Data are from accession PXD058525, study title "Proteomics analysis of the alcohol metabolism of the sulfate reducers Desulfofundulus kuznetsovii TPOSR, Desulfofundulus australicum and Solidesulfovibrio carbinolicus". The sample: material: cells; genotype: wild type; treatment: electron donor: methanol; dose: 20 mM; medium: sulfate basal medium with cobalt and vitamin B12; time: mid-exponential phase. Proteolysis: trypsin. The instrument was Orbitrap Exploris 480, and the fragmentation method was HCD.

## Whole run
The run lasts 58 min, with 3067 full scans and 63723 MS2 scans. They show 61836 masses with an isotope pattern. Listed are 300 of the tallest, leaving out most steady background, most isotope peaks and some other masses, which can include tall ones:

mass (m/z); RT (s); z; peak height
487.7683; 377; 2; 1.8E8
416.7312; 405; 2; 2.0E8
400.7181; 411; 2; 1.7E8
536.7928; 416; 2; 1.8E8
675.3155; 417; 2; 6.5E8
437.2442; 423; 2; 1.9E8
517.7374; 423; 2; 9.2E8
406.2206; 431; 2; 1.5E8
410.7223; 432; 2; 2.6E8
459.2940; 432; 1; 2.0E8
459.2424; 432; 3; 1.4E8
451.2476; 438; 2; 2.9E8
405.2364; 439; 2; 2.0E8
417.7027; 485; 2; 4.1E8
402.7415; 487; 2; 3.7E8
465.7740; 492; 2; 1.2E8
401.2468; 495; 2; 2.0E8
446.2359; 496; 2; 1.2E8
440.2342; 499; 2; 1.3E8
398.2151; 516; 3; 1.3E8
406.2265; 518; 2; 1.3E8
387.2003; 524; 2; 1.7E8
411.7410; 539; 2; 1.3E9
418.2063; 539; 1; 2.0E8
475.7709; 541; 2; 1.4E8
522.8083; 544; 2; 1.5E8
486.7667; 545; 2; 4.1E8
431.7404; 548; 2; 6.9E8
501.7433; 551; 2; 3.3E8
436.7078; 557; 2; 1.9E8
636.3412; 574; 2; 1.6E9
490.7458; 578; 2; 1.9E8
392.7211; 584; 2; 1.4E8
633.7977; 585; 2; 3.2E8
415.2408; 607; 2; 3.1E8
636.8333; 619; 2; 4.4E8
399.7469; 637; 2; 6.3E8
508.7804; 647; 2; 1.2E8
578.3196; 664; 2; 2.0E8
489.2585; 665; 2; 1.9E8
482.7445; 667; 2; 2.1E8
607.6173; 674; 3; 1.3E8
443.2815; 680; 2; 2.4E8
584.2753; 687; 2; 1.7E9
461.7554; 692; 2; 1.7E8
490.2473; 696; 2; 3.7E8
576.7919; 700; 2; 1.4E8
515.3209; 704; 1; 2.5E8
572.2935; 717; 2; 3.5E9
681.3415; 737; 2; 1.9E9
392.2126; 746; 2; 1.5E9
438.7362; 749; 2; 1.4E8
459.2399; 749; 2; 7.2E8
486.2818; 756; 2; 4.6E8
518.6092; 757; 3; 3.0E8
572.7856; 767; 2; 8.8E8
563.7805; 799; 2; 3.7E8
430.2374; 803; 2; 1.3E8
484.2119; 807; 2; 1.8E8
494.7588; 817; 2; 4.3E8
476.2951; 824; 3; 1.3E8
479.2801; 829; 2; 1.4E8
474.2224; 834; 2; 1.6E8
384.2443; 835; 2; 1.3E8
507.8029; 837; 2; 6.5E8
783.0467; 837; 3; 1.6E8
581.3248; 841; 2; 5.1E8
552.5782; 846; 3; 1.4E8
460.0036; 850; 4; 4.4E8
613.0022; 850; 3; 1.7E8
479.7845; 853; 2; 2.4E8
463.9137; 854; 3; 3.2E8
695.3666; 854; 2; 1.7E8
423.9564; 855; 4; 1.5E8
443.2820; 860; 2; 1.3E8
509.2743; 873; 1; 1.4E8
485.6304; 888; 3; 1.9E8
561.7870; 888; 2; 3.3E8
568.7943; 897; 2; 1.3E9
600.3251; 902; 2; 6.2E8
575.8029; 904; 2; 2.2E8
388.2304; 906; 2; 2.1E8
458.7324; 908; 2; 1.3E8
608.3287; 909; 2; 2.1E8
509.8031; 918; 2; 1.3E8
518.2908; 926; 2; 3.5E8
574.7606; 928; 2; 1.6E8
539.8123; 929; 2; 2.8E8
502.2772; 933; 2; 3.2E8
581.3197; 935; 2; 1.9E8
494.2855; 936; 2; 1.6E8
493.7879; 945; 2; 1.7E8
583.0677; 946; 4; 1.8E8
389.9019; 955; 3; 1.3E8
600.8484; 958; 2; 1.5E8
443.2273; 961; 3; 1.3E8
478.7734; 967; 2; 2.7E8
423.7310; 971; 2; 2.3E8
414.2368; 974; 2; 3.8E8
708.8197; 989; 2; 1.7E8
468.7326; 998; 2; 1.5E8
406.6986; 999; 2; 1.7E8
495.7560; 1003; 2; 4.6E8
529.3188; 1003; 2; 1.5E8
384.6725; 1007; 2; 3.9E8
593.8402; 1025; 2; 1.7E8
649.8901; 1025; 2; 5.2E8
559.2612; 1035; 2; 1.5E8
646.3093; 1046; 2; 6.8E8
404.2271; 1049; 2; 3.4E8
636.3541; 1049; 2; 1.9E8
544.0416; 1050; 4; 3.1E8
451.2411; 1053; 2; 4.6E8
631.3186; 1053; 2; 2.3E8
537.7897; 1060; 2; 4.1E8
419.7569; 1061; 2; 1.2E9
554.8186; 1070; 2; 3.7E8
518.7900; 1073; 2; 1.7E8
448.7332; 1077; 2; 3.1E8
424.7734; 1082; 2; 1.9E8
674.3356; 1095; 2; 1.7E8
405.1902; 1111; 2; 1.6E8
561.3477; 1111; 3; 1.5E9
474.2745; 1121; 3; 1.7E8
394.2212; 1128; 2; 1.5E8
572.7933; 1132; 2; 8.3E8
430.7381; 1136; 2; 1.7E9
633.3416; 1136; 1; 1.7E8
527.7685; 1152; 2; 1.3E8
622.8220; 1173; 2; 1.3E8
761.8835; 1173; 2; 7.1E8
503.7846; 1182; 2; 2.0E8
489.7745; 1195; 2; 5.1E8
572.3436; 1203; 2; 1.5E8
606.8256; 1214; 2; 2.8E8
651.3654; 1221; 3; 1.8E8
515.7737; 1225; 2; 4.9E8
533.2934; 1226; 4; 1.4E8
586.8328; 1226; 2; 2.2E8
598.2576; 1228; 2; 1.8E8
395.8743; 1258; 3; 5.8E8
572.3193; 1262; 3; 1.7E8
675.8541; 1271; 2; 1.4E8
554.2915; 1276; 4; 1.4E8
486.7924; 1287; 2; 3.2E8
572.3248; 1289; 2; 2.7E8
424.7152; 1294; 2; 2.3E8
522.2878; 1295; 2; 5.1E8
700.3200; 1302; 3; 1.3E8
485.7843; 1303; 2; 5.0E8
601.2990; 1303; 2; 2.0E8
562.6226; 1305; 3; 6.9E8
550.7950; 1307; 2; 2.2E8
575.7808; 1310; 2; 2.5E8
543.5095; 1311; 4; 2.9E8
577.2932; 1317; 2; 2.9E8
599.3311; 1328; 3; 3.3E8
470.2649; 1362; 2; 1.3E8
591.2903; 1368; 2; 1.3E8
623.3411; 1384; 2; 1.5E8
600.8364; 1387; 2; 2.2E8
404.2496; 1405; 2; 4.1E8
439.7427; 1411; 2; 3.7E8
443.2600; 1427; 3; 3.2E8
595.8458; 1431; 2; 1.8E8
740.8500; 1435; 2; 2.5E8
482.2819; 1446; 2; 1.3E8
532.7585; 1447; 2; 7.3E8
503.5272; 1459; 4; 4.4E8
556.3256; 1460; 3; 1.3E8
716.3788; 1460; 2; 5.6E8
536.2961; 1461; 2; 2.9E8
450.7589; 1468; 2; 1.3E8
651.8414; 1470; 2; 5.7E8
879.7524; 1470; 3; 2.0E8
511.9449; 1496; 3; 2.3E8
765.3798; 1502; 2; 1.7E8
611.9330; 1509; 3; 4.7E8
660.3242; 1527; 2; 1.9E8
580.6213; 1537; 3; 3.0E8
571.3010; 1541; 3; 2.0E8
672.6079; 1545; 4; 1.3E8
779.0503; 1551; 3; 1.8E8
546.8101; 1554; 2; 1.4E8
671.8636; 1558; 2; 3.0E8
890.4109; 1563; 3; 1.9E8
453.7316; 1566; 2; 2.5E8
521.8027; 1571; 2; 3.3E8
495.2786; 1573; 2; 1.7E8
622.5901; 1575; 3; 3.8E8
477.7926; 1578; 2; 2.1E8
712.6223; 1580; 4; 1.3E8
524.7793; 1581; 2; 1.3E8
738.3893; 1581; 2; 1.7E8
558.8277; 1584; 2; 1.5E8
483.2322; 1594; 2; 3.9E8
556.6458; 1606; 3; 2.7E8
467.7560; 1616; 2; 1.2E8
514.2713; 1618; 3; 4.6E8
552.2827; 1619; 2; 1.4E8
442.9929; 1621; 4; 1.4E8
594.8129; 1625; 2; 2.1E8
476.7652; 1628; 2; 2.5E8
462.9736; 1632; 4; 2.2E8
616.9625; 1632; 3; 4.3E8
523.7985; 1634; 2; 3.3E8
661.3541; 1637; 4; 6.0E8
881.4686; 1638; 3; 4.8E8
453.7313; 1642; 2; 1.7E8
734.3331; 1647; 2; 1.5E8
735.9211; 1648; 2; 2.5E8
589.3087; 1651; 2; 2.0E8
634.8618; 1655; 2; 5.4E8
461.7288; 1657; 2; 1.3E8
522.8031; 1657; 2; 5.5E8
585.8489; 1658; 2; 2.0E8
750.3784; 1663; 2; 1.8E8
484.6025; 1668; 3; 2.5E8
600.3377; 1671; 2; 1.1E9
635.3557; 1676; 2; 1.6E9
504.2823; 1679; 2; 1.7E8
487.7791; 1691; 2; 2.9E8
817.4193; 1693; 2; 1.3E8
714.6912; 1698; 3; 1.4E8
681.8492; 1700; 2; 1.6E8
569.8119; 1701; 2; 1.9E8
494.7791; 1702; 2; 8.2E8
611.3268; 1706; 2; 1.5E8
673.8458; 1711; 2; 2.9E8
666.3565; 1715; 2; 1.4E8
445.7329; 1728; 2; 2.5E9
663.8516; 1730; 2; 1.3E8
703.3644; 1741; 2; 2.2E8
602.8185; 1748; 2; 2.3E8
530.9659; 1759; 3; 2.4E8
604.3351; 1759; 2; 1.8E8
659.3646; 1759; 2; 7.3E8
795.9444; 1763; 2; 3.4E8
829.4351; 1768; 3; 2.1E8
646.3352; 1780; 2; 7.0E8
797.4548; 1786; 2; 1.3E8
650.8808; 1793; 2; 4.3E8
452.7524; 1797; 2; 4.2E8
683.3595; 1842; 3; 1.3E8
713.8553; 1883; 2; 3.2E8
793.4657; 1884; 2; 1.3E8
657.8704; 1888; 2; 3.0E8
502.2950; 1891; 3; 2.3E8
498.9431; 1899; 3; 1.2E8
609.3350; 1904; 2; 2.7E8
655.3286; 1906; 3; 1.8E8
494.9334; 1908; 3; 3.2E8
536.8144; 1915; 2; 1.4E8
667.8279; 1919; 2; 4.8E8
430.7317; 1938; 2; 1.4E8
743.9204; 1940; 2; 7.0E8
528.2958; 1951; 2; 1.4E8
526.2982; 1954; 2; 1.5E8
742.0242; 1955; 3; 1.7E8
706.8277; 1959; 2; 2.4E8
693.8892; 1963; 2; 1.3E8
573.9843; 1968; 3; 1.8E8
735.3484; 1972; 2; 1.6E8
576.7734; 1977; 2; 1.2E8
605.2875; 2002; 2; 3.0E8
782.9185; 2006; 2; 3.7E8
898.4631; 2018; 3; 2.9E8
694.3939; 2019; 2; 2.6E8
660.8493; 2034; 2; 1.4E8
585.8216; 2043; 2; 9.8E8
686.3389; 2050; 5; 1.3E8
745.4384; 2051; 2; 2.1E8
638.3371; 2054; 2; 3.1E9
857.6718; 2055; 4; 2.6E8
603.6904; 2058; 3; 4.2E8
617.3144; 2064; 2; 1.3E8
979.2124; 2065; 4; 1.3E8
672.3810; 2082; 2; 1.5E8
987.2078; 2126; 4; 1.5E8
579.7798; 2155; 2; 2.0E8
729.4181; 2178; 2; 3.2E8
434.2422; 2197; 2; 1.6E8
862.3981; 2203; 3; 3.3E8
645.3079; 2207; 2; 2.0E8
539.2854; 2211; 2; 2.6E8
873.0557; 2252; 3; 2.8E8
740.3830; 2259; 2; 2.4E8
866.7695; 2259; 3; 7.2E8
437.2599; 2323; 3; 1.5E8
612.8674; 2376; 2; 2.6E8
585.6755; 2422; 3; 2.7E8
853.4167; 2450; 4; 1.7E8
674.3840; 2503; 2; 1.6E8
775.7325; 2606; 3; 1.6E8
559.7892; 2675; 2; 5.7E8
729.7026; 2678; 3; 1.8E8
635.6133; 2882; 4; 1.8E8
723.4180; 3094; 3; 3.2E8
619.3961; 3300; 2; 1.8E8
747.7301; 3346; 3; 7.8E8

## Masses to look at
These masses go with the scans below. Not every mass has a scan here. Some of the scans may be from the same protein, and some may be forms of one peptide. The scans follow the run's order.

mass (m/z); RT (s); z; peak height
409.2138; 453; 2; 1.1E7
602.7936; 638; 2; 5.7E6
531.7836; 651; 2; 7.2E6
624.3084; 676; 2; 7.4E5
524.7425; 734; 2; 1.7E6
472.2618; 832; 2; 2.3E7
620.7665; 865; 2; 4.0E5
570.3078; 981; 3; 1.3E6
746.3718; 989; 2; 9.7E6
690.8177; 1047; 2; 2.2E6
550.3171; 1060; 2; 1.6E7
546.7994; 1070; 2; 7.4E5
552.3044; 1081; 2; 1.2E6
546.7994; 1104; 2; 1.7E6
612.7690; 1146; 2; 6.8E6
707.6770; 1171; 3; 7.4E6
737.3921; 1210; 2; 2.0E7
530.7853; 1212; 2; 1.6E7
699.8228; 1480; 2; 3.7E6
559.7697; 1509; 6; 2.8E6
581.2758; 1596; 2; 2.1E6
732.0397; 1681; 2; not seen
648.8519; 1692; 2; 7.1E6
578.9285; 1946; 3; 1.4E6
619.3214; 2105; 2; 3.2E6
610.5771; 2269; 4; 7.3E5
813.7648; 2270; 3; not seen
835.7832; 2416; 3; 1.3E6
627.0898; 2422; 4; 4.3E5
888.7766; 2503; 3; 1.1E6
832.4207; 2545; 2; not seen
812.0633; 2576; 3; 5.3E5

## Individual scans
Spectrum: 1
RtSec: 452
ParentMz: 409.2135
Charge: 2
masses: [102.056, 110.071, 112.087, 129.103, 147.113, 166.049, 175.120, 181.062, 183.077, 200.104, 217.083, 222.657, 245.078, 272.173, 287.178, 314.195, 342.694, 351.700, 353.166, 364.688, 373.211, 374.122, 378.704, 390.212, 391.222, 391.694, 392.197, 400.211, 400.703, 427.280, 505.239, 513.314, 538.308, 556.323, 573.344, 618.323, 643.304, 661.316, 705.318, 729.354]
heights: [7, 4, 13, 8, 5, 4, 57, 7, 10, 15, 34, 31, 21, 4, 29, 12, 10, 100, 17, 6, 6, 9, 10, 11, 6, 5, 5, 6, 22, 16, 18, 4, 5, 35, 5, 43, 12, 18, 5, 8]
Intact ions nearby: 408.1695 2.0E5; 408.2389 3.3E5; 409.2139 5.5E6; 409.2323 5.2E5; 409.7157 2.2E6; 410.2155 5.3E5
Best candidate: AQIDQSR [75%]
Protein: Methyl-accepting chemotaxis protein (C3Y92_00165, A0A4P6HIY5, Solidesulfovibrio carbinolicus), if the peptide is right
Annotation:
y1: 175.120
y3: 390.212
y4: 505.239
y5: 618.323
b2: 200.104
b6: 643.304
y6-NH3: 729.354
y6-H2O++: 364.688
b2-NH3: 183.077
parent-H2O++: 400.211
parent-NH3++: 400.703
imm R-NH3: 112.087

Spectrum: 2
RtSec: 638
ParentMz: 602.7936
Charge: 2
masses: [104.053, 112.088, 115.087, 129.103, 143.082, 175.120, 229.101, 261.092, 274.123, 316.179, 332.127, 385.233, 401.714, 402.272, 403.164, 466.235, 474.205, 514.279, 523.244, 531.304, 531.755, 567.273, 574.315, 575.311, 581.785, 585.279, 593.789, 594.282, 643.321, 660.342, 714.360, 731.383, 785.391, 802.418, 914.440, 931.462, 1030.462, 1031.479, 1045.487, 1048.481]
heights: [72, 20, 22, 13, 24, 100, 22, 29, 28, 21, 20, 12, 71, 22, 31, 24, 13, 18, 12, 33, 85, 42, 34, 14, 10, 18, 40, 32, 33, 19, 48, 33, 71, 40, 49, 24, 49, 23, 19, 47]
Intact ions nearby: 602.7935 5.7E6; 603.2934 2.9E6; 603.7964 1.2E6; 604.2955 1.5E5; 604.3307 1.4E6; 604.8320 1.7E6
Best candidate: AAMEAAEEARR [99%]
Protein: Methyl-accepting chemotaxis protein (C3Y92_00165, A0A4P6HIY5, Solidesulfovibrio carbinolicus)
Annotation:
y1: 175.120
y4: 531.304
y5: 660.342
y6: 731.383
y7: 802.418
y7++: 401.714
y8: 931.462
y8++: 466.235
y9++: 531.755
y10++: 567.273
b2: 143.082
b3: 274.123
b4: 403.164
b5: 474.205
b10: 1030.462
y3-NH3: 385.233
y4-NH3: 514.279
y5-NH3: 643.321
y6-NH3: 714.360
y7-NH3: 785.391
y8-NH3: 914.440
y9-NH3: 1045.487
y9-NH3++: 523.244
a2: 115.087
parent-H2O++: 593.789
parent-NH3++: 594.282
internal ME: 261.092
internal AME: 332.127
imm M: 104.053
imm R-NH3: 112.088

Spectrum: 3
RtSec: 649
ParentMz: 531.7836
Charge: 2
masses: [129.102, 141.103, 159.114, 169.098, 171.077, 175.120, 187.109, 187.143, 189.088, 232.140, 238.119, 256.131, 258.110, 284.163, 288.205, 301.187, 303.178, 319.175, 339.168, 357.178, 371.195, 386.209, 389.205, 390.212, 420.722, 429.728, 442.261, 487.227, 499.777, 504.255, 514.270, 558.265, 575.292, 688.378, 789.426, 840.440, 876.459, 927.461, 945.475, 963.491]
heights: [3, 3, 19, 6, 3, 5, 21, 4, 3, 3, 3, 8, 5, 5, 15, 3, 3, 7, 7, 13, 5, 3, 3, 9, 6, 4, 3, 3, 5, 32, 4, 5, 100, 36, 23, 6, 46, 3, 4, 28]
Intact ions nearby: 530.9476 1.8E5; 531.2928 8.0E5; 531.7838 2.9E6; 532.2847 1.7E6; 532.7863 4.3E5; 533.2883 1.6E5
Best candidate: VSSTIANASGR [99%]
Protein: Methyl-accepting chemotaxis protein (C3Y92_00165, A0A4P6HIY5, Solidesulfovibrio carbinolicus)
Annotation:
y1: 175.120
y2: 232.140
y3: 319.175
y4: 390.212
y5: 504.255
y6: 575.292
y7: 688.378
y8: 789.426
y9: 876.459
y10: 963.491
b2: 187.109
y5-NH3: 487.227
y6-NH3: 558.265
y8-H2O++: 386.209
y9-H2O++: 429.728
y10-H2O: 945.475
b2-H2O: 169.098
b3-H2O: 256.131
b4-H2O: 357.178
a2: 159.114
internal ST-H2O: 171.077
internal ST: 189.088
internal SSTI: 389.205

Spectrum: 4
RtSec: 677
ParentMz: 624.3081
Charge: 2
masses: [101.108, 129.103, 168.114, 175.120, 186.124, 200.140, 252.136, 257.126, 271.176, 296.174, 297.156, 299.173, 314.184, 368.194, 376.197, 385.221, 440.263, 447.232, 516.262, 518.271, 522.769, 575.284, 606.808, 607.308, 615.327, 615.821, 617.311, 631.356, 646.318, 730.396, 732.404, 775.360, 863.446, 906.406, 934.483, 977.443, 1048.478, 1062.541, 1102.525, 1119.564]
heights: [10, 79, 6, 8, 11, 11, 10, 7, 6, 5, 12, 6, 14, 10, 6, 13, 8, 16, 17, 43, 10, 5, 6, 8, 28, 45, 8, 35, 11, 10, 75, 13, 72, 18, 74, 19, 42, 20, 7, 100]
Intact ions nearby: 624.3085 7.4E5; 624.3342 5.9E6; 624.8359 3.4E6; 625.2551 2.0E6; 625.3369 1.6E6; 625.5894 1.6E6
Best candidate: AKAAMEAAEEAR [90%]
Protein: Methyl-accepting chemotaxis protein (C3Y92_00165, A0A4P6HIY5, Solidesulfovibrio carbinolicus)
Annotation:
y1: 175.120
y5: 575.284
y6: 646.318
y7: 775.360
y8: 906.406
y9: 977.443
y10: 1048.478
b2: 200.140
b3: 271.176
imm K: 101.108
Another precursor seems to contribute: KGQAMTIAANSR/2 at m/z 624.34, with b2 186.124, b3 314.184, y3 376.197, b4 385.221, y4 447.232, b5 516.262, y5 518.271, b6 617.311, y6 631.356, b7 730.396, y7 732.404, y8 863.446, y9 934.483, y10 1062.541, y11 1119.564

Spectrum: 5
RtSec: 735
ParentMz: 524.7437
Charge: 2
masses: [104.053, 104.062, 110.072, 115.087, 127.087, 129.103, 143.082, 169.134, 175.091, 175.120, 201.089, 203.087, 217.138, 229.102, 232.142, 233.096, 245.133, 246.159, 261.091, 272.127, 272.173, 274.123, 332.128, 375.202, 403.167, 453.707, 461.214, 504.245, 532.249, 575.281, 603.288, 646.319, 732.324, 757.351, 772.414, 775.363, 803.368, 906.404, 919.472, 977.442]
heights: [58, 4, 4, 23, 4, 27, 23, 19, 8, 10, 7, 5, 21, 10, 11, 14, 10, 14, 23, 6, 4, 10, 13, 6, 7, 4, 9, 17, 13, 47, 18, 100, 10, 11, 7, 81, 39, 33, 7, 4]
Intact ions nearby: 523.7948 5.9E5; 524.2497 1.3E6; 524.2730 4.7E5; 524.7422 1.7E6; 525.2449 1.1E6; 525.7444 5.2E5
Relative to scan 2, the neutral mass is about 156.10 Da lighter. Shared peaks include scan 2's b2, b3, b4 and y1. Shifted by that mass: scan 2's y4 to 375.202 (y3 here), y5 to 504.245 (y4 here), y6 to 575.281 (y5 here), y7 to 646.319 (y6 here), y8 to 775.363 (y7 here).
Best candidate: AAMEAAEEAR [99%]
Protein: Methyl-accepting chemotaxis protein (C3Y92_00165, A0A4P6HIY5, Solidesulfovibrio carbinolicus)
Annotation:
y1: 175.120
y2: 246.159
y3: 375.202
y4: 504.245
y5: 575.281
y6: 646.319
y7: 775.363
y8: 906.404
y8++: 453.707
y9: 977.442
b2: 143.082
b3: 274.123
b4: 403.167
y7-H2O: 757.351
a2: 115.087
internal AM-CO: 175.091
internal EA: 201.089
internal AM: 203.087
internal ME-CO: 233.096
internal ME: 261.091
internal EAA: 272.127
internal AME: 332.128
imm M: 104.053
Another precursor seems to contribute: LMAEAAGGDGR/2 at m/z 524.25, with y2 232.142, b2 245.133, y5 461.214, y6 532.249, y7 603.288, y9 803.368

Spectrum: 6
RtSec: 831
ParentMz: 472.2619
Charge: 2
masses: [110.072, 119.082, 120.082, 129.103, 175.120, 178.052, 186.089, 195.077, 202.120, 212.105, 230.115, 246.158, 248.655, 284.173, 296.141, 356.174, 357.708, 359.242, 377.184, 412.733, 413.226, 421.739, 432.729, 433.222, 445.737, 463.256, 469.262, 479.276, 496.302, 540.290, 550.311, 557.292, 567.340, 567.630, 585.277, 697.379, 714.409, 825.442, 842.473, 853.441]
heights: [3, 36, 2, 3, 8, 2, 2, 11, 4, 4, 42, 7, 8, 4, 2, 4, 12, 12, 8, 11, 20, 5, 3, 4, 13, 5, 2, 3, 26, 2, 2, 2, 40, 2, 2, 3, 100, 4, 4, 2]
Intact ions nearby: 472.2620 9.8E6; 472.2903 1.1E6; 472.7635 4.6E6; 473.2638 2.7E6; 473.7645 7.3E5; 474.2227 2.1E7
Best candidate: TQFAHLAR [99%]
Protein: Methyl-accepting chemotaxis protein (C3Y92_00165, A0A4P6HIY5, Solidesulfovibrio carbinolicus)
Annotation:
y1: 175.120
y2: 246.158
y3: 359.242
y4: 496.302
y4++: 248.655
y5: 567.340
y5++: 284.173
y6: 714.409
y6++: 357.708
y7: 842.473
y7++: 421.739
b2: 230.115
b3: 377.184
b5: 585.277
y4-NH3: 479.276
y5-NH3: 550.311
y6-NH3: 697.379
y7-NH3: 825.442
y7-NH3++: 413.226
b2-H2O: 212.105
a2: 202.120
parent-H2O++: 463.256
internal FAH: 356.174
internal FAHL: 469.262
imm H: 110.072
imm F: 120.082

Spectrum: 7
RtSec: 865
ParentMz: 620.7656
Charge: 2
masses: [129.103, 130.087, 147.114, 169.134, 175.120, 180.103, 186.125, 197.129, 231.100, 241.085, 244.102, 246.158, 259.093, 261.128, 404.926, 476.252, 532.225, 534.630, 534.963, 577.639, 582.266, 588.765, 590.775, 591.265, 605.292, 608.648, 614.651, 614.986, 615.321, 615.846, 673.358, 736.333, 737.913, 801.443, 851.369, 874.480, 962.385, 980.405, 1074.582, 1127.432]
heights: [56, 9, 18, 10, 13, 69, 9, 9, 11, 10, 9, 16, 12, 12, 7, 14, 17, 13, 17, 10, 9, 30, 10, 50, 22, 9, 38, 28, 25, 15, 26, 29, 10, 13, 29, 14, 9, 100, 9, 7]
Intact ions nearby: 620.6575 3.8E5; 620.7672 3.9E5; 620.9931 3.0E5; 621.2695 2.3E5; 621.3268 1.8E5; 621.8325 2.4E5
Best candidate: LM[+15.9949]EDMETEAR [99%]
Protein: Methyl-accepting chemotaxis protein (C3Y92_00165, A0A4P6HIY5, Solidesulfovibrio carbinolicus)
Annotation:
y1: 175.120
y2: 246.158
y4: 476.252
y5: 605.292
y6: 736.333
y7: 851.369
y8: 980.405
y9: 1127.432
b2: 261.128
y8-H2O: 962.385
b2-CH4SO: 197.129
parent-CH4SO++: 588.765

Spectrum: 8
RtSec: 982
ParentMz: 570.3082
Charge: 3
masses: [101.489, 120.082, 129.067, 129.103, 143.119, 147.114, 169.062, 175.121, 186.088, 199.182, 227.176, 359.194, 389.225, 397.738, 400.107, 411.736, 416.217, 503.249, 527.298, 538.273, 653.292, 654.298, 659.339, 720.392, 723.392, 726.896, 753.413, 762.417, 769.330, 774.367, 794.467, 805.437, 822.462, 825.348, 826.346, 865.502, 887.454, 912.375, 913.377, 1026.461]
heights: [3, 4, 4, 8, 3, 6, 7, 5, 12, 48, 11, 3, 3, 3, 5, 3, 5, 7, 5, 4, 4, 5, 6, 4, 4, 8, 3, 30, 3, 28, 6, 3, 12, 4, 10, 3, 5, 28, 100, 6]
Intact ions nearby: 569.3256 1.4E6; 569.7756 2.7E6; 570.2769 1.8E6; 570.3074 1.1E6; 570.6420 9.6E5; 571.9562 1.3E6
Best candidate: GQAVRPNVIN[+0.9840]GVSGPDK [99%]
Protein: Methyl-accepting chemotaxis protein (C3Y92_00165, A0A4P6HIY5, Solidesulfovibrio carbinolicus)
Annotation:
y1: 147.114
y3: 359.194
y4: 416.217
y5: 503.249
y7: 659.339
y8: 774.367
y9: 887.454
y14++: 726.896
y15++: 762.417
b2: 186.088
b7: 723.392
b8: 822.462
b8++: 411.736
y1-H2O: 129.103
y15-H2O++: 753.413
b2-NH3: 169.062
b8-NH3: 805.437
a8: 794.467

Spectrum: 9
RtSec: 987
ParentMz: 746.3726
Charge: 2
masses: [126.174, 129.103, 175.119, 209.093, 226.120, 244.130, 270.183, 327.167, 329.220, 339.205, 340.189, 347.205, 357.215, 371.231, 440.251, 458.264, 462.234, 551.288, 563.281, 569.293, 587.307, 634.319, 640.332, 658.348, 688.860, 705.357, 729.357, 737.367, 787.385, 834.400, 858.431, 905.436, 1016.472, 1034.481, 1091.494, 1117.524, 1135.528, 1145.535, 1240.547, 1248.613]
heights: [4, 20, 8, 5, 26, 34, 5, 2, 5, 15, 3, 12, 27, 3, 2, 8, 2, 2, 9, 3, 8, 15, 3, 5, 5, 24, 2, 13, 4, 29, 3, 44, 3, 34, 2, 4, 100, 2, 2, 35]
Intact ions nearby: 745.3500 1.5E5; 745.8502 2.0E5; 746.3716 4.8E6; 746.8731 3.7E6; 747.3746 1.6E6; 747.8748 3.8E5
Best candidate: DKITEAEAATDTAR [99%]
Protein: Methyl-accepting chemotaxis protein (C3Y92_00165, A0A4P6HIY5, Solidesulfovibrio carbinolicus)
Annotation:
y1: 175.119
y3: 347.205
y4: 462.234
y5: 563.281
y6: 634.319
y7: 705.357
y8: 834.400
y9: 905.436
y10: 1034.481
y11: 1135.528
y12: 1248.613
y13++: 688.860
b2: 244.130
b3: 357.215
b4: 458.264
b5: 587.307
b6: 658.348
b7: 787.385
b8: 858.431
b11: 1145.535
y10-H2O: 1016.472
y11-H2O: 1117.524
b2-H2O: 226.120
b3-H2O: 339.205
b3-NH3: 340.189
b4-H2O: 440.251
b5-H2O: 569.293
b6-H2O: 640.332
a3: 329.220
parent-H2O++: 737.367

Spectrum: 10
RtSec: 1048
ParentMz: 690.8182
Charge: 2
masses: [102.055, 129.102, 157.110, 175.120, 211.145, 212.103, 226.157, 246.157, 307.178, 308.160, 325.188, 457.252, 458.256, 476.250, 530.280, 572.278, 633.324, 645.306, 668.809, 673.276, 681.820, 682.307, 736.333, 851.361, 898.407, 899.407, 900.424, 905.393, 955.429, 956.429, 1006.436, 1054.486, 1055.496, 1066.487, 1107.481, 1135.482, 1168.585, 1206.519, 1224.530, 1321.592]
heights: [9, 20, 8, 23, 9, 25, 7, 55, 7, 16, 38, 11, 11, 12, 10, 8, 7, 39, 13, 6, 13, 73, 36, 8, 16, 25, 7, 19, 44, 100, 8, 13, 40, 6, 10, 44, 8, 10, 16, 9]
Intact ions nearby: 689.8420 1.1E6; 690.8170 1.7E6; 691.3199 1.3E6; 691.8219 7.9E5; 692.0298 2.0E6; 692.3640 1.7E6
Compared with scan 7, the neutral mass is about 140.11 Da heavier. The peaks in common include that scan's y1, y2, y4, y6 and y7.
Best candidate: RLMEDMETEAR [99%]
Protein: Methyl-accepting chemotaxis protein (C3Y92_00165, A0A4P6HIY5, Solidesulfovibrio carbinolicus)
Annotation:
y1: 175.120
y2: 246.157
y4: 476.250
y6: 736.333
y7: 851.361
y10: 1224.530
b4: 530.280
b5: 645.306
b7: 905.393
b8: 1006.436
b9: 1135.482
b10: 1206.519
y1-H2O: 157.110
a9: 1107.481
parent-H2O++: 681.820
parent-NH3++: 682.307
imm E: 102.055

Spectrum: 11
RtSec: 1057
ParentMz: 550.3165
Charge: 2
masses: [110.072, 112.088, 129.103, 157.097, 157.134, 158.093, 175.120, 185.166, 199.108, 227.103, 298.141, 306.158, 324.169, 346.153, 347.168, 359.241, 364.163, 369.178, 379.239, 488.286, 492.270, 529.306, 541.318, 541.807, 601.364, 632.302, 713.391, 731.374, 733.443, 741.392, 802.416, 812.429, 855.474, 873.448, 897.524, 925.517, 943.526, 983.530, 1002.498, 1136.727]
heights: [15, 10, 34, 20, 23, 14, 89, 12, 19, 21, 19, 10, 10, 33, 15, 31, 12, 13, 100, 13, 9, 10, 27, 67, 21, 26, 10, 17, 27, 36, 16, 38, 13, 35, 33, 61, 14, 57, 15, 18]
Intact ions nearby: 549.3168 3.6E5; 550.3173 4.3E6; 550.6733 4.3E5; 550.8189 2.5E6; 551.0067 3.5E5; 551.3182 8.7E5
Best candidate: VGADRLEALR [99%]
Protein: Methyl-accepting chemotaxis protein (C3Y92_00165, A0A4P6HIY5, Solidesulfovibrio carbinolicus)
Annotation:
y1: 175.120
y3: 359.241
y4: 488.286
y5: 601.364
y6++: 379.239
y8: 943.526
b2: 157.097
b7: 741.392
b8: 812.429
b9: 925.517
y1-NH3: 158.093
y7-NH3: 855.474
y9-NH3: 983.530
y9-NH3++: 492.270
a2: 129.103
a9: 897.524
parent-NH3++: 541.807
imm R-NH3: 112.088

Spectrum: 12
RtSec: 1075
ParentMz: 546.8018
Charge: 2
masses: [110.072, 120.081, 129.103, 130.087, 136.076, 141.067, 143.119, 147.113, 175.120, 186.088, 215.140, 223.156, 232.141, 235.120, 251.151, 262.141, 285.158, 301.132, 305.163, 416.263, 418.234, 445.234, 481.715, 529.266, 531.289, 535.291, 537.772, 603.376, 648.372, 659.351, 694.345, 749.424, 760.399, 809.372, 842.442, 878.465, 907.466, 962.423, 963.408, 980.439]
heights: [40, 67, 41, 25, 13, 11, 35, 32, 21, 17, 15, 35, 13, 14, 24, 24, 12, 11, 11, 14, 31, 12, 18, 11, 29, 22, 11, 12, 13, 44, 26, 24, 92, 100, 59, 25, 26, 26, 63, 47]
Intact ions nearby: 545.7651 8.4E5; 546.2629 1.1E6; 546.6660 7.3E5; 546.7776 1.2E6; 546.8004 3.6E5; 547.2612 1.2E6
Best candidate: LTETLSVSSR [90%]
Protein: Methyl-accepting chemotaxis protein (C3Y92_00165, A0A4P6HIY5, Solidesulfovibrio carbinolicus)
Annotation:
y1: 175.120
y5: 535.291
y6: 648.372
y7: 749.424
y8: 878.465
b2: 215.140
b4: 445.234

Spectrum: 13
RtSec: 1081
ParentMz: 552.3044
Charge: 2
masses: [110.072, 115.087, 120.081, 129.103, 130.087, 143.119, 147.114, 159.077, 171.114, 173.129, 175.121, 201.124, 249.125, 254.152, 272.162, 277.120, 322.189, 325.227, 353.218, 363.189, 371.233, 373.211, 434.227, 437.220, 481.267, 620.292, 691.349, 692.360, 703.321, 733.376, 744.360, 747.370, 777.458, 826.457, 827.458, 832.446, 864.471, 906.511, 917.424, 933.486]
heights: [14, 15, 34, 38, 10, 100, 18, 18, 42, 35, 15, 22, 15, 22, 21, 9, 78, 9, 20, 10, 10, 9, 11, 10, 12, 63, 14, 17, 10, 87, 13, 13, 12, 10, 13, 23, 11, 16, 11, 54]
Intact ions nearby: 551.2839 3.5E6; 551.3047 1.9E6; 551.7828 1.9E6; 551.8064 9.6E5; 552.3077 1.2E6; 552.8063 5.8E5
Best candidate: AVTVIGEATDK [99%]
Protein: Methyl-accepting chemotaxis protein (C3Y92_00165, A0A4P6HIY5, Solidesulfovibrio carbinolicus)
Annotation:
y1: 147.114
y3: 363.189
y4: 434.227
y6: 620.292
y7: 733.376
y8: 832.446
y9: 933.486
b2: 171.114
b3: 272.162
b4: 371.233
y1-H2O: 129.103
y1-NH3: 130.087
b3-H2O: 254.152
b4-H2O: 353.218
a2: 143.119
internal VT-CO: 173.129
internal VT: 201.124

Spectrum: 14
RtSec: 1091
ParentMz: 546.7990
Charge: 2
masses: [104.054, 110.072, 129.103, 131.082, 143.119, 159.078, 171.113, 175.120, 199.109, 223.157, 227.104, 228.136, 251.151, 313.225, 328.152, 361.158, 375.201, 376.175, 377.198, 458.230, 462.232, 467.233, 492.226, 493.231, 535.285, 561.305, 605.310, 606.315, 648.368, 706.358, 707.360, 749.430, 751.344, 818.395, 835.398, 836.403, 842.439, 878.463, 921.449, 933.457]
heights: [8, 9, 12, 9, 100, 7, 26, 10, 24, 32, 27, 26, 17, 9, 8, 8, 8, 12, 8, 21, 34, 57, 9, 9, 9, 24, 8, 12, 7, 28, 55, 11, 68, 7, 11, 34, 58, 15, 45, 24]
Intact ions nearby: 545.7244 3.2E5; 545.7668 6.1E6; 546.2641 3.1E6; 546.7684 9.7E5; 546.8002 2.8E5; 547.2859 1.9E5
Same precursor as scan 12 and at about the same time. The peaks in common include scan 12's y1, y5, y6, y7 and y8.
Best candidate: LTETLSVSSR [90%]
Protein: Methyl-accepting chemotaxis protein (C3Y92_00165, A0A4P6HIY5, Solidesulfovibrio carbinolicus)
Annotation:
y1: 175.120
y5: 535.285
y6: 648.368
y7: 749.430
y8: 878.463

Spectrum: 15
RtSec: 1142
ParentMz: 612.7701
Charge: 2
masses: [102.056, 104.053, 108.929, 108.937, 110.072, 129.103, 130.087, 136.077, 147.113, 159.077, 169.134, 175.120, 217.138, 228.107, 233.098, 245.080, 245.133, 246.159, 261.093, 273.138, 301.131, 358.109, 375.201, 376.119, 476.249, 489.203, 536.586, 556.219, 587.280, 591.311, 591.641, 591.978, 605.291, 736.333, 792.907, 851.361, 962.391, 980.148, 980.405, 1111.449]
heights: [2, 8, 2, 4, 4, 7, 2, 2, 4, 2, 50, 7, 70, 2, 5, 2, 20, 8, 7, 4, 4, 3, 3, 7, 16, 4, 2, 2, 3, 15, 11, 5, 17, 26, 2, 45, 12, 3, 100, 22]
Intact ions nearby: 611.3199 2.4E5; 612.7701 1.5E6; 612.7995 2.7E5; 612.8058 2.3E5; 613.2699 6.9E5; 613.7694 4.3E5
Relative to scan 7, the neutral mass is about 15.99 Da lighter. Recurring here: that scan's y1, y2, y4, y5, y6, y7 and y8. Moved by the same mass: scan 7's b2 to 245.133, y9 to 1111.449.
Best candidate: LMEDMETEAR [99%]
Protein: Methyl-accepting chemotaxis protein (C3Y92_00165, A0A4P6HIY5, Solidesulfovibrio carbinolicus)
Annotation:
y1: 175.120
y2: 246.159
y3: 375.201
y4: 476.249
y5: 605.291
y6: 736.333
y7: 851.361
y8: 980.405
y9: 1111.449
b2: 245.133
b4: 489.203
y5-H2O: 587.280
y8-H2O: 962.391
a2: 217.138
internal ME-CO: 233.098
internal ED: 245.080
internal ME: 261.093
internal MED-H2O: 358.109
internal MED: 376.119
imm E: 102.056
imm M: 104.053

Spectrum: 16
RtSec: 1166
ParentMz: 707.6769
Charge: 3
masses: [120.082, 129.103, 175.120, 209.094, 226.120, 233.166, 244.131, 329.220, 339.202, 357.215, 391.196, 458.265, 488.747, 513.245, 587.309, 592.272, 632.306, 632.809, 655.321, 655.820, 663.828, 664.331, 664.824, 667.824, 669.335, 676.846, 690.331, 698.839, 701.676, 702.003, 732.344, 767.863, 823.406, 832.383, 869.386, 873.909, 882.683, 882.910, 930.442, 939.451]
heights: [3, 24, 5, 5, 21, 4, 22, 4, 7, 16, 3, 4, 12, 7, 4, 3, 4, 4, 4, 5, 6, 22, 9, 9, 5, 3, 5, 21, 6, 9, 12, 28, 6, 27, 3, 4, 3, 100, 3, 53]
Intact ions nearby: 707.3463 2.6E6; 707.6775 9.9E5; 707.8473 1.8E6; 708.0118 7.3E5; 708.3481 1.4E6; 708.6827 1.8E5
Against scan 9, the neutral mass is about 629.28 Da heavier. The peaks in common include that scan's b2, b3, b4, b5 and y1.
Best candidate: DKITEAEAATDTARQESER [99%]
Protein: Methyl-accepting chemotaxis protein (C3Y92_00165, A0A4P6HIY5, Solidesulfovibrio carbinolicus)
Annotation:
y1: 175.120
y3: 391.196
y8++: 488.747
y11++: 632.306
y12++: 667.824
y13++: 732.344
y14++: 767.863
y15++: 832.383
y16++: 882.910
y17++: 939.451
y18+++: 669.335
b2: 244.131
b3: 357.215
b4: 458.265
b5: 587.309
y16-H2O++: 873.909
y17-H2O++: 930.442
b2-H2O: 226.120
b3-H2O: 339.202
a3: 329.220
parent-H2O+++: 701.676
parent-NH3+++: 702.003
y11++ isotope: 632.809

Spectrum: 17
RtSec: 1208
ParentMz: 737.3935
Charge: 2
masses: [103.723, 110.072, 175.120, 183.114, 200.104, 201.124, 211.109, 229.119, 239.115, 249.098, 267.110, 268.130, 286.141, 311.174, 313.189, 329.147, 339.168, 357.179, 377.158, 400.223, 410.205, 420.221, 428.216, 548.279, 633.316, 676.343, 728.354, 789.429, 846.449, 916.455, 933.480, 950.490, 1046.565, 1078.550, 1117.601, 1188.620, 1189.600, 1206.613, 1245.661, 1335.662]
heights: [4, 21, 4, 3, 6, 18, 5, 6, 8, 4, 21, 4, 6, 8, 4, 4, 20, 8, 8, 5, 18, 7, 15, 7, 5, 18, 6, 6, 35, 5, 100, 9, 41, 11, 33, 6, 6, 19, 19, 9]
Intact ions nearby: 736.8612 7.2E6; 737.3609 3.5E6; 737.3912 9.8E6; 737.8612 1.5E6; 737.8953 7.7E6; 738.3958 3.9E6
Best candidate: EVGAAISGIQQGTSR [99%]
Protein: Methyl-accepting chemotaxis protein (C3Y92_00165, A0A4P6HIY5, Solidesulfovibrio carbinolicus)
Annotation:
y1: 175.120
y4: 420.221
y5: 548.279
y6: 676.343
y7: 789.429
y8: 846.449
y9: 933.480
y10: 1046.565
y11: 1117.601
y13: 1245.661
b2: 229.119
b3: 286.141
b4: 357.179
b5: 428.216
y9-NH3: 916.455
b2-H2O: 211.109
b3-H2O: 268.130
b4-H2O: 339.168
b5-H2O: 410.205
a2: 201.124
a5: 400.223
internal GAA: 200.104
internal GAAI: 313.189
Another precursor seems to contribute: HEQGAGFIAQGMAR/2 at m/z 736.86, with b2 267.110, y6 633.316, y9 950.490, y11 1078.550, y12 1206.613, y13 1335.662

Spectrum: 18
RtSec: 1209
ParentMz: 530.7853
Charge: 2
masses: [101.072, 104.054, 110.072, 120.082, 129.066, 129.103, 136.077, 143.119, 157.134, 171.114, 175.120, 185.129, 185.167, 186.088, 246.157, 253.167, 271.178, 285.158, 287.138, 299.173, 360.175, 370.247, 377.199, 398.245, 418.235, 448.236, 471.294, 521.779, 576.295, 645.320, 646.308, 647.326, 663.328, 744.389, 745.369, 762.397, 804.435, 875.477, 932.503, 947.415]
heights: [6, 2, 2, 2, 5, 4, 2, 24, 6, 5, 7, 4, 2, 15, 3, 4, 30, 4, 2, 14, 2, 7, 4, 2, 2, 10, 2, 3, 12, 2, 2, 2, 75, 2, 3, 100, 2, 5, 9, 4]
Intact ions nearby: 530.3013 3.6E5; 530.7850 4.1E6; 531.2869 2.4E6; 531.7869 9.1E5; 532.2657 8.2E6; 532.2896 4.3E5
Best candidate: GAGIVSQAMAR [99%]
Protein: Methyl-accepting chemotaxis protein (C3Y92_00165, A0A4P6HIY5, Solidesulfovibrio carbinolicus)
Annotation:
y1: 175.120
y2: 246.157
y3: 377.199
y4: 448.236
y5: 576.295
y6: 663.328
y7: 762.397
y8: 875.477
y9: 932.503
b2: 129.066
b3: 186.088
b4: 299.173
b5: 398.245
y3-NH3: 360.175
y6-H2O: 645.320
y7-H2O: 744.389
y7-NH3: 745.369
a2: 101.072
a4: 271.178
a5: 370.247
parent-H2O++: 521.779
internal GI-CO: 143.119
internal GI: 171.114
internal SQA: 287.138
imm M: 104.054

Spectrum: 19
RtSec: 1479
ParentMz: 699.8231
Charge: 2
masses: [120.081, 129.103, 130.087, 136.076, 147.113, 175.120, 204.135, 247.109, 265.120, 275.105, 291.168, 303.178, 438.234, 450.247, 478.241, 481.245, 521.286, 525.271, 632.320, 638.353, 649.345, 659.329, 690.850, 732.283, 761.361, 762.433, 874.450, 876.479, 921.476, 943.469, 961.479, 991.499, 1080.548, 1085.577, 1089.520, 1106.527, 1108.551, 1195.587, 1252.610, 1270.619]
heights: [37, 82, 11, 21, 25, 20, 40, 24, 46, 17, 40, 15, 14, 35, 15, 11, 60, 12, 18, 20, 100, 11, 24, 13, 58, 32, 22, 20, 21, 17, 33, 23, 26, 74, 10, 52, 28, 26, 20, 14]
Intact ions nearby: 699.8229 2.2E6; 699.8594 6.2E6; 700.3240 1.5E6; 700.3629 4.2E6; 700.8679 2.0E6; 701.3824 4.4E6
Best candidate: EYDDNIQAFQR [99%]
Protein: Methyl-accepting chemotaxis protein (C3Y92_00165, A0A4P6HIY5, Solidesulfovibrio carbinolicus)
Annotation:
y1: 175.120
y2: 303.178
y3: 450.247
y4: 521.286
y5: 649.345
y6: 762.433
y7: 876.479
y8: 991.499
y9: 1106.527
y5-NH3: 632.320
b2-H2O: 275.105
b6-H2O: 732.283
a2: 265.120
imm F: 120.081
imm Y: 136.076

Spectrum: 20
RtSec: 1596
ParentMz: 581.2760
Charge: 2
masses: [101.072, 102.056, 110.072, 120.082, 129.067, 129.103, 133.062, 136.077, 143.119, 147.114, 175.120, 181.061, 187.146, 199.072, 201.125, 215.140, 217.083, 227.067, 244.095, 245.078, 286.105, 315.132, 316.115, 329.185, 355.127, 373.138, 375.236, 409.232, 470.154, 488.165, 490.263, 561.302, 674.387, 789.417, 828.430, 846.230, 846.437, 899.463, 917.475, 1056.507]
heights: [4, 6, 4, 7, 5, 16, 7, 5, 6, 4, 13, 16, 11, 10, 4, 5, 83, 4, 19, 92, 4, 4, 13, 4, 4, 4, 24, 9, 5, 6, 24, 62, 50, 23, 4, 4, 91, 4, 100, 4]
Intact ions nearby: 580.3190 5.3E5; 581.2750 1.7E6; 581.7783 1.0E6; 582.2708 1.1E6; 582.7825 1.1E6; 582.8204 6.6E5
Best candidate: DEAGDLADSLR [99%]
Protein: Methyl-accepting chemotaxis protein (C3Y92_00165, A0A4P6HIY5, Solidesulfovibrio carbinolicus)
Annotation:
y1: 175.120
y3: 375.236
y4: 490.263
y5: 561.302
y6: 674.387
y7: 789.417
y8: 846.437
y9: 917.475
b2: 245.078
b3: 316.115
b4: 373.138
b5: 488.165
y6-NH3++: 329.185
y8-H2O: 828.430
y9-H2O: 899.463
b2-H2O: 227.067
b4-H2O: 355.127
b5-H2O: 470.154
a2: 217.083
internal AG-CO: 101.072
internal AG: 129.067
internal SL: 201.125
internal AGD: 244.095
imm E: 102.056

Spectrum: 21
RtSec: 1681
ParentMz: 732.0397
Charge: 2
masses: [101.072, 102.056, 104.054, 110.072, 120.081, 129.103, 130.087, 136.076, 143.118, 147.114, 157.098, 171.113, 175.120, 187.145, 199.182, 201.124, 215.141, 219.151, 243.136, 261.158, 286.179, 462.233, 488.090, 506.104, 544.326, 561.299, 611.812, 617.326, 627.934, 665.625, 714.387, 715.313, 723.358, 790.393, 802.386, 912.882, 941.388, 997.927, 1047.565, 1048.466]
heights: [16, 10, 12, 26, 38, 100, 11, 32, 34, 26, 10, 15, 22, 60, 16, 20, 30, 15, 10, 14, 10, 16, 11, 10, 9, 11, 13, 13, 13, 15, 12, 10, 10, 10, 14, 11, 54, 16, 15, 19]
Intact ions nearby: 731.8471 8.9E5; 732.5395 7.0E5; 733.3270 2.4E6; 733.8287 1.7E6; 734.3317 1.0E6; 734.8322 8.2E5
Best candidate: unassigned

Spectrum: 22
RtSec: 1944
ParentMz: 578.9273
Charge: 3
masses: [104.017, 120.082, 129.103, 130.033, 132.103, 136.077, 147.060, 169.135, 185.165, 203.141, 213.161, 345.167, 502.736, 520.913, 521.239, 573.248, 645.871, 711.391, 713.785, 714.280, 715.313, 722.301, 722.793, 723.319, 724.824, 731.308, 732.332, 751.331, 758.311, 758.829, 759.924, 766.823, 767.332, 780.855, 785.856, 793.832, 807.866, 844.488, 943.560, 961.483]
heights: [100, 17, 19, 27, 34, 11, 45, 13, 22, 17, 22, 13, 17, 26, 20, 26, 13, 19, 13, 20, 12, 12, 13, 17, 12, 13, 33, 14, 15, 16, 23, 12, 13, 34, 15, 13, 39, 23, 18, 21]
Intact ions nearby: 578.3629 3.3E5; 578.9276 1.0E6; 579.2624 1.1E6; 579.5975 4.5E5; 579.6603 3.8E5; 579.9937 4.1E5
Best candidate: unidentified

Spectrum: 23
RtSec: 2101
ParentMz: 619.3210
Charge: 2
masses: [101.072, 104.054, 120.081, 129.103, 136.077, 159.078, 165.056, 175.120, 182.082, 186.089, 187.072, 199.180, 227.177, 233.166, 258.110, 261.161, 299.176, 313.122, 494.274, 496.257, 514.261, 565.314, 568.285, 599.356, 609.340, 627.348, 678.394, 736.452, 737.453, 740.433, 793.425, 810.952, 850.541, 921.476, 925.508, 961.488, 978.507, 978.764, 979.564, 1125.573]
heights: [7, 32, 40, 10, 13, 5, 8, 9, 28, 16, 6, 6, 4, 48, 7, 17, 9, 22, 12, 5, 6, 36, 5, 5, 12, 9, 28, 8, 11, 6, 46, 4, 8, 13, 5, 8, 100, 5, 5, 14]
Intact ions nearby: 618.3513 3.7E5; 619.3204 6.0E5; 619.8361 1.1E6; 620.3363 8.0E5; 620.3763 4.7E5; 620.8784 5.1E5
Best candidate: no peptide assigned

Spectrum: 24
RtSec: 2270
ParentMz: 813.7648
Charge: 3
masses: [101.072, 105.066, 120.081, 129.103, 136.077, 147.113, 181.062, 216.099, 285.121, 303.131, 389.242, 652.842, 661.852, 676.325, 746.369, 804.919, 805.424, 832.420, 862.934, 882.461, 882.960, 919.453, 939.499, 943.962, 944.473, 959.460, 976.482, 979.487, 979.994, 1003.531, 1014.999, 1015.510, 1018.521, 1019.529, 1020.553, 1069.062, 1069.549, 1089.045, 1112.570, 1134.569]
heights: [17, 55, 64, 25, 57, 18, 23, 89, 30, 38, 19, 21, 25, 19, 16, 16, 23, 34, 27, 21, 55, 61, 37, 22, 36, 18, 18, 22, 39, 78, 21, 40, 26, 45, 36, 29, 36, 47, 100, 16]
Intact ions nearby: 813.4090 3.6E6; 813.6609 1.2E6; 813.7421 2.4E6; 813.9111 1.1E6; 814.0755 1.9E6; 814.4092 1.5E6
Best candidate: KEGILHAVAQMGSVVSGVTEAAER [60%]
Protein: Methyl-accepting chemotaxis protein (C3Y92_00165, A0A4P6HIY5, Solidesulfovibrio carbinolicus), if the peptide is right
Annotation:
y6: 676.325
y8: 832.420
y9: 919.453
y10: 1018.521
b13++: 661.852
b13-H2O++: 652.842
imm Q: 101.072

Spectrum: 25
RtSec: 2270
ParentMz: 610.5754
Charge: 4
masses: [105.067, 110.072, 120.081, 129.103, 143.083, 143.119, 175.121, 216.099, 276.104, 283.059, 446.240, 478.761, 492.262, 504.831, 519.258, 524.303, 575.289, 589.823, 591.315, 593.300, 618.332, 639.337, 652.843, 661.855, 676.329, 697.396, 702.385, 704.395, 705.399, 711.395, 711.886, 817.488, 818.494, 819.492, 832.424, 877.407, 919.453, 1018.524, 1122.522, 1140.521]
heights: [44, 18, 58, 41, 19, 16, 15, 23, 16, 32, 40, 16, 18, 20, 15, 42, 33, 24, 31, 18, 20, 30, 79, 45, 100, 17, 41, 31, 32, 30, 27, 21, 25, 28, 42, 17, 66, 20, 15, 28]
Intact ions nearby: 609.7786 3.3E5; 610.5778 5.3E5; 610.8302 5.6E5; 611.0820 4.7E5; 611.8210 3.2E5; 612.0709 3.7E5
Best candidate: KEGILHAVAQMGSVVSGVTEAAER [90%]
Protein: Methyl-accepting chemotaxis protein (C3Y92_00165, A0A4P6HIY5, Solidesulfovibrio carbinolicus)
Annotation:
y1: 175.121
y4: 446.240
y5: 575.289
y6: 676.329
y8: 832.424
y9: 919.453
y10: 1018.524
b10++: 524.303
b11++: 589.823
b12++: 618.332
b13++: 661.855
b14++: 711.395
b13-H2O++: 652.843
b14-H2O++: 702.385
internal AA: 143.083
internal MGS: 276.104
imm H: 110.072

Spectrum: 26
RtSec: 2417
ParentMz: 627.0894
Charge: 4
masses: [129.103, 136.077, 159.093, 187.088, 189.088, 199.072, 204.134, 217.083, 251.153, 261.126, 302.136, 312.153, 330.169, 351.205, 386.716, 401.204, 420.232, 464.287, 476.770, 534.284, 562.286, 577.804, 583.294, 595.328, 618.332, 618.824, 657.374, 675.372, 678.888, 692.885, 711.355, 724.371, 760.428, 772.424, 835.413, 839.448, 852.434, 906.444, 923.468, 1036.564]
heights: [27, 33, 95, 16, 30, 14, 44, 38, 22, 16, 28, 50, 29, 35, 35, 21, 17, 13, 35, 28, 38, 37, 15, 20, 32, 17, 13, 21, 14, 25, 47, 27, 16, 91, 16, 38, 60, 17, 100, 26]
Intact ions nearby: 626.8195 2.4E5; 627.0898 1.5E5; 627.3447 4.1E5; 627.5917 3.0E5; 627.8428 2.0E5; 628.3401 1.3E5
Best candidate: HLTLFEKPYIAAYWPLTDAAGK [90%]
Protein: Methyl-accepting chemotaxis protein (C3Y92_00165, A0A4P6HIY5, Solidesulfovibrio carbinolicus)
Annotation:
y2: 204.134
y6: 562.286
y7: 675.372
y8: 772.424
y8++: 386.716
b2: 251.153
b11++: 657.374
b12++: 692.885
y1-H2O: 129.103
internal LTD: 330.169
internal LTDA: 401.204
imm Y: 136.077
imm W: 159.093

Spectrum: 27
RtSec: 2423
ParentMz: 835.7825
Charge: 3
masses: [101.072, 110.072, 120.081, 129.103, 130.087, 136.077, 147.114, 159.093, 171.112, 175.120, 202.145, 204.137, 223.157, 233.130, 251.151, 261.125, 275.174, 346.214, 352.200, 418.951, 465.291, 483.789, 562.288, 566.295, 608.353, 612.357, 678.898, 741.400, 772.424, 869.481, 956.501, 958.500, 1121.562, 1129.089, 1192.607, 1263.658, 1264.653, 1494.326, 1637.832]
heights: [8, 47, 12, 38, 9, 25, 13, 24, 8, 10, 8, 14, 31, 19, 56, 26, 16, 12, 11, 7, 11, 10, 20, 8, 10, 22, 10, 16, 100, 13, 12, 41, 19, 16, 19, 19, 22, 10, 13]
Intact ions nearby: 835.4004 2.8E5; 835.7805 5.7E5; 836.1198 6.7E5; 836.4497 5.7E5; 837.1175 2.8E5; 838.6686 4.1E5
The same neutral mass as scan 26, at another charge and at about the same time. The peaks in common include that scan's b2, y2, y6 and y8.
Best candidate: HLTLFEKPYIAAYWPLTDAAGK [99%]
Protein: Methyl-accepting chemotaxis protein (C3Y92_00165, A0A4P6HIY5, Solidesulfovibrio carbinolicus)
Annotation:
y1: 147.114
y2: 204.137
y3: 275.174
y4: 346.214
y6: 562.288
y8: 772.424
y9: 958.500
y10: 1121.562
y11: 1192.607
y12: 1263.658
b2: 251.151
b3: 352.200
b4: 465.291
b5: 612.357
b6: 741.400
b7: 869.481
y1-H2O: 129.103
y1-NH3: 130.087
a2: 223.157
internal PY-CO: 233.130
internal PY: 261.125
imm H: 110.072
imm F: 120.081
imm Y: 136.077
imm W: 159.093
y12 isotope: 1264.653

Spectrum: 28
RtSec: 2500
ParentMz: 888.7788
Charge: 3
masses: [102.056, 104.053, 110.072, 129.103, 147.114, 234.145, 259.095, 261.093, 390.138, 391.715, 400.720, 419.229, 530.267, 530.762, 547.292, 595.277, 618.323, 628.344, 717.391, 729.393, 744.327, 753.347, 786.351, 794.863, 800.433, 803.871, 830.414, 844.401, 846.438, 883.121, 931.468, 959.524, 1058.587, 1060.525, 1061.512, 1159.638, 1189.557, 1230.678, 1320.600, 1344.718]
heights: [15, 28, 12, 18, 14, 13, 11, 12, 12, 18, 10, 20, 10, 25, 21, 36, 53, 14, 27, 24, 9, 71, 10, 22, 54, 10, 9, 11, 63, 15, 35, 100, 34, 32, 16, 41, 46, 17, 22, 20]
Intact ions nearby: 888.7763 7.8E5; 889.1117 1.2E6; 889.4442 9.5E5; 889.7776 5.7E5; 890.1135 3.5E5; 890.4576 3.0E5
Best candidate: RVAETATAMEEMNATVLEVAQNASK [99%]
Protein: Methyl-accepting chemotaxis protein (C3Y92_00165, A0A4P6HIY5, Solidesulfovibrio carbinolicus)
Annotation:
y1: 147.114
y2: 234.145
y4: 419.229
y5: 547.292
y6: 618.323
y7: 717.391
y8: 846.438
y9: 959.524
y10: 1058.587
y11: 1159.638
y12: 1230.678
y13: 1344.718
b6: 628.344
b7: 729.393
b8: 800.433
b8++: 400.720
b9: 931.468
b10: 1060.525
b10++: 530.762
b11: 1189.557
b11++: 595.277
b12: 1320.600
b14++: 753.347
b15++: 803.871
y1-H2O: 129.103
y5-NH3: 530.267
b8-H2O++: 391.715
b14-H2O++: 744.327
b15-H2O++: 794.863
b16-H2O++: 844.401
internal EE: 259.095
internal ME: 261.093
internal MEE: 390.138
imm E: 102.056
imm M: 104.053

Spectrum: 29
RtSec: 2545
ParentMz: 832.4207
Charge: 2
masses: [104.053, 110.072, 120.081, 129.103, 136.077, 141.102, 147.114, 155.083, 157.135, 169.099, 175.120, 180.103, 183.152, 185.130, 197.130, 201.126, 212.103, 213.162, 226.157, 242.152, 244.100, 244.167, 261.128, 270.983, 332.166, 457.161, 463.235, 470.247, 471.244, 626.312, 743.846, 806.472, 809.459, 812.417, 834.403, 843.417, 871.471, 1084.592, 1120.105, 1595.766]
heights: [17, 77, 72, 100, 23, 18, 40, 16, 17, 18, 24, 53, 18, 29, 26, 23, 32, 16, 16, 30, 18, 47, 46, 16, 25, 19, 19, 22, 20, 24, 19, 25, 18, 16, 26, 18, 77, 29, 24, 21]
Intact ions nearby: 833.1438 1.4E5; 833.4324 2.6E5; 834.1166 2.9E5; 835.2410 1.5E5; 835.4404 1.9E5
Best candidate: unknown

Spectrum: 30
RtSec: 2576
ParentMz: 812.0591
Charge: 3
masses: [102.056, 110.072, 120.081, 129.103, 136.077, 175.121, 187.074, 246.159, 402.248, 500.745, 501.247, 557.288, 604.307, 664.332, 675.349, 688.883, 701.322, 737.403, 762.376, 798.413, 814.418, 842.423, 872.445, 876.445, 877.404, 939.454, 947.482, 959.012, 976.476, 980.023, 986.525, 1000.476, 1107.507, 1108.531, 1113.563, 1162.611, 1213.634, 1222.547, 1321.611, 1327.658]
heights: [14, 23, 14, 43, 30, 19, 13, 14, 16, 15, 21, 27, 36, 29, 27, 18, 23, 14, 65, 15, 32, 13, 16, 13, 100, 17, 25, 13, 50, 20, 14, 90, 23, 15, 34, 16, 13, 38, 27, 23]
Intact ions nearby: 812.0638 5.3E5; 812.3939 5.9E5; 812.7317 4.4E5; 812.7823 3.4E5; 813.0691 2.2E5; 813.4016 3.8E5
Best candidate: ARESGEALGEIVDMVDSASDQVR [99%]
Protein: Methyl-accepting chemotaxis protein (C3Y92_00165, A0A4P6HIY5, Solidesulfovibrio carbinolicus)
Annotation:
y1: 175.121
y3: 402.248
y5: 604.307
y6: 675.349
y7: 762.376
y8: 877.404
y9: 976.476
y10: 1107.507
y11: 1222.547
y12: 1321.611
b5: 501.247
b7: 701.322
b8: 814.418
b10: 1000.476
b10++: 500.745
b11: 1113.563
b11++: 557.288
b13: 1327.658
b13++: 664.332
internal GE: 187.074
imm E: 102.056

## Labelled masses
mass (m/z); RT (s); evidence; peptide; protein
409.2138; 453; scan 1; AQIDQSR (uncertain); Methyl-accepting chemotaxis protein (A0A4P6HIY5), if the peptide is right
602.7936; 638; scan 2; AAMEAAEEARR; Methyl-accepting chemotaxis protein (A0A4P6HIY5)
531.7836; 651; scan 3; VSSTIANASGR; Methyl-accepting chemotaxis protein (A0A4P6HIY5)
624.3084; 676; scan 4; AKAAMEAAEEAR; Methyl-accepting chemotaxis protein (A0A4P6HIY5)
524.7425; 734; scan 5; AAMEAAEEAR; Methyl-accepting chemotaxis protein (A0A4P6HIY5)
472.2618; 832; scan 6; TQFAHLAR; Methyl-accepting chemotaxis protein (A0A4P6HIY5)
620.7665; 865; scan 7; LM[+15.9949]EDMETEAR; Methyl-accepting chemotaxis protein (A0A4P6HIY5)
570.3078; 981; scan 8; GQAVRPNVIN[+0.9840]GVSGPDK; Methyl-accepting chemotaxis protein (A0A4P6HIY5)
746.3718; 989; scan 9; DKITEAEAATDTAR; Methyl-accepting chemotaxis protein (A0A4P6HIY5)
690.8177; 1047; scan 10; RLMEDMETEAR; Methyl-accepting chemotaxis protein (A0A4P6HIY5)
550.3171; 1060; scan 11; VGADRLEALR; Methyl-accepting chemotaxis protein (A0A4P6HIY5)
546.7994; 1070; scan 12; LTETLSVSSR; Methyl-accepting chemotaxis protein (A0A4P6HIY5)
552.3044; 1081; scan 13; AVTVIGEATDK; Methyl-accepting chemotaxis protein (A0A4P6HIY5)
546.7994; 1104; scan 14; LTETLSVSSR; Methyl-accepting chemotaxis protein (A0A4P6HIY5)
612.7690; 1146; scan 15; LMEDMETEAR; Methyl-accepting chemotaxis protein (A0A4P6HIY5)
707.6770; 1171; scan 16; DKITEAEAATDTARQESER; Methyl-accepting chemotaxis protein (A0A4P6HIY5)
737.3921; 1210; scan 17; EVGAAISGIQQGTSR; Methyl-accepting chemotaxis protein (A0A4P6HIY5)
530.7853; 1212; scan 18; GAGIVSQAMAR; Methyl-accepting chemotaxis protein (A0A4P6HIY5)
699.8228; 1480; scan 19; EYDDNIQAFQR; Methyl-accepting chemotaxis protein (A0A4P6HIY5)
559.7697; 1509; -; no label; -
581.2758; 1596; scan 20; DEAGDLADSLR; Methyl-accepting chemotaxis protein (A0A4P6HIY5)
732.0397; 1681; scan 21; no label; -
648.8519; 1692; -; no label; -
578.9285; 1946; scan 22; no label; -
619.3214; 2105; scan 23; no label; -
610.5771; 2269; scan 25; KEGILHAVAQMGSVVSGVTEAAER; Methyl-accepting chemotaxis protein (A0A4P6HIY5)
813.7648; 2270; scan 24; KEGILHAVAQMGSVVSGVTEAAER (uncertain); Methyl-accepting chemotaxis protein (A0A4P6HIY5), if the peptide is right
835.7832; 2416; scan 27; HLTLFEKPYIAAYWPLTDAAGK; Methyl-accepting chemotaxis protein (A0A4P6HIY5)
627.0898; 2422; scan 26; HLTLFEKPYIAAYWPLTDAAGK; Methyl-accepting chemotaxis protein (A0A4P6HIY5)
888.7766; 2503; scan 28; RVAETATAMEEMNATVLEVAQNASK; Methyl-accepting chemotaxis protein (A0A4P6HIY5)
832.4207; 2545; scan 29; no label; -
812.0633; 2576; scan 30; ARESGEALGEIVDMVDSASDQVR; Methyl-accepting chemotaxis protein (A0A4P6HIY5)

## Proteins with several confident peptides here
- Scans 2, 3, 4, 5, 6, 7, 8, 9, 10, 11, 12, 13, 14, 15, 16, 17, 18, 19, 20, 25, 26, 27, 28 and 30: 21 peptides of Methyl-accepting chemotaxis protein (C3Y92_00165, A0A4P6HIY5, Solidesulfovibrio carbinolicus). These scans cover residues 39-84, 201-211, 236-257, 323-343, 351-382, 389-412, 430-454, 469-479, 559-573, 581-614 and 667-677 of its 687 residues. Scans 1 and 24 may belong here too.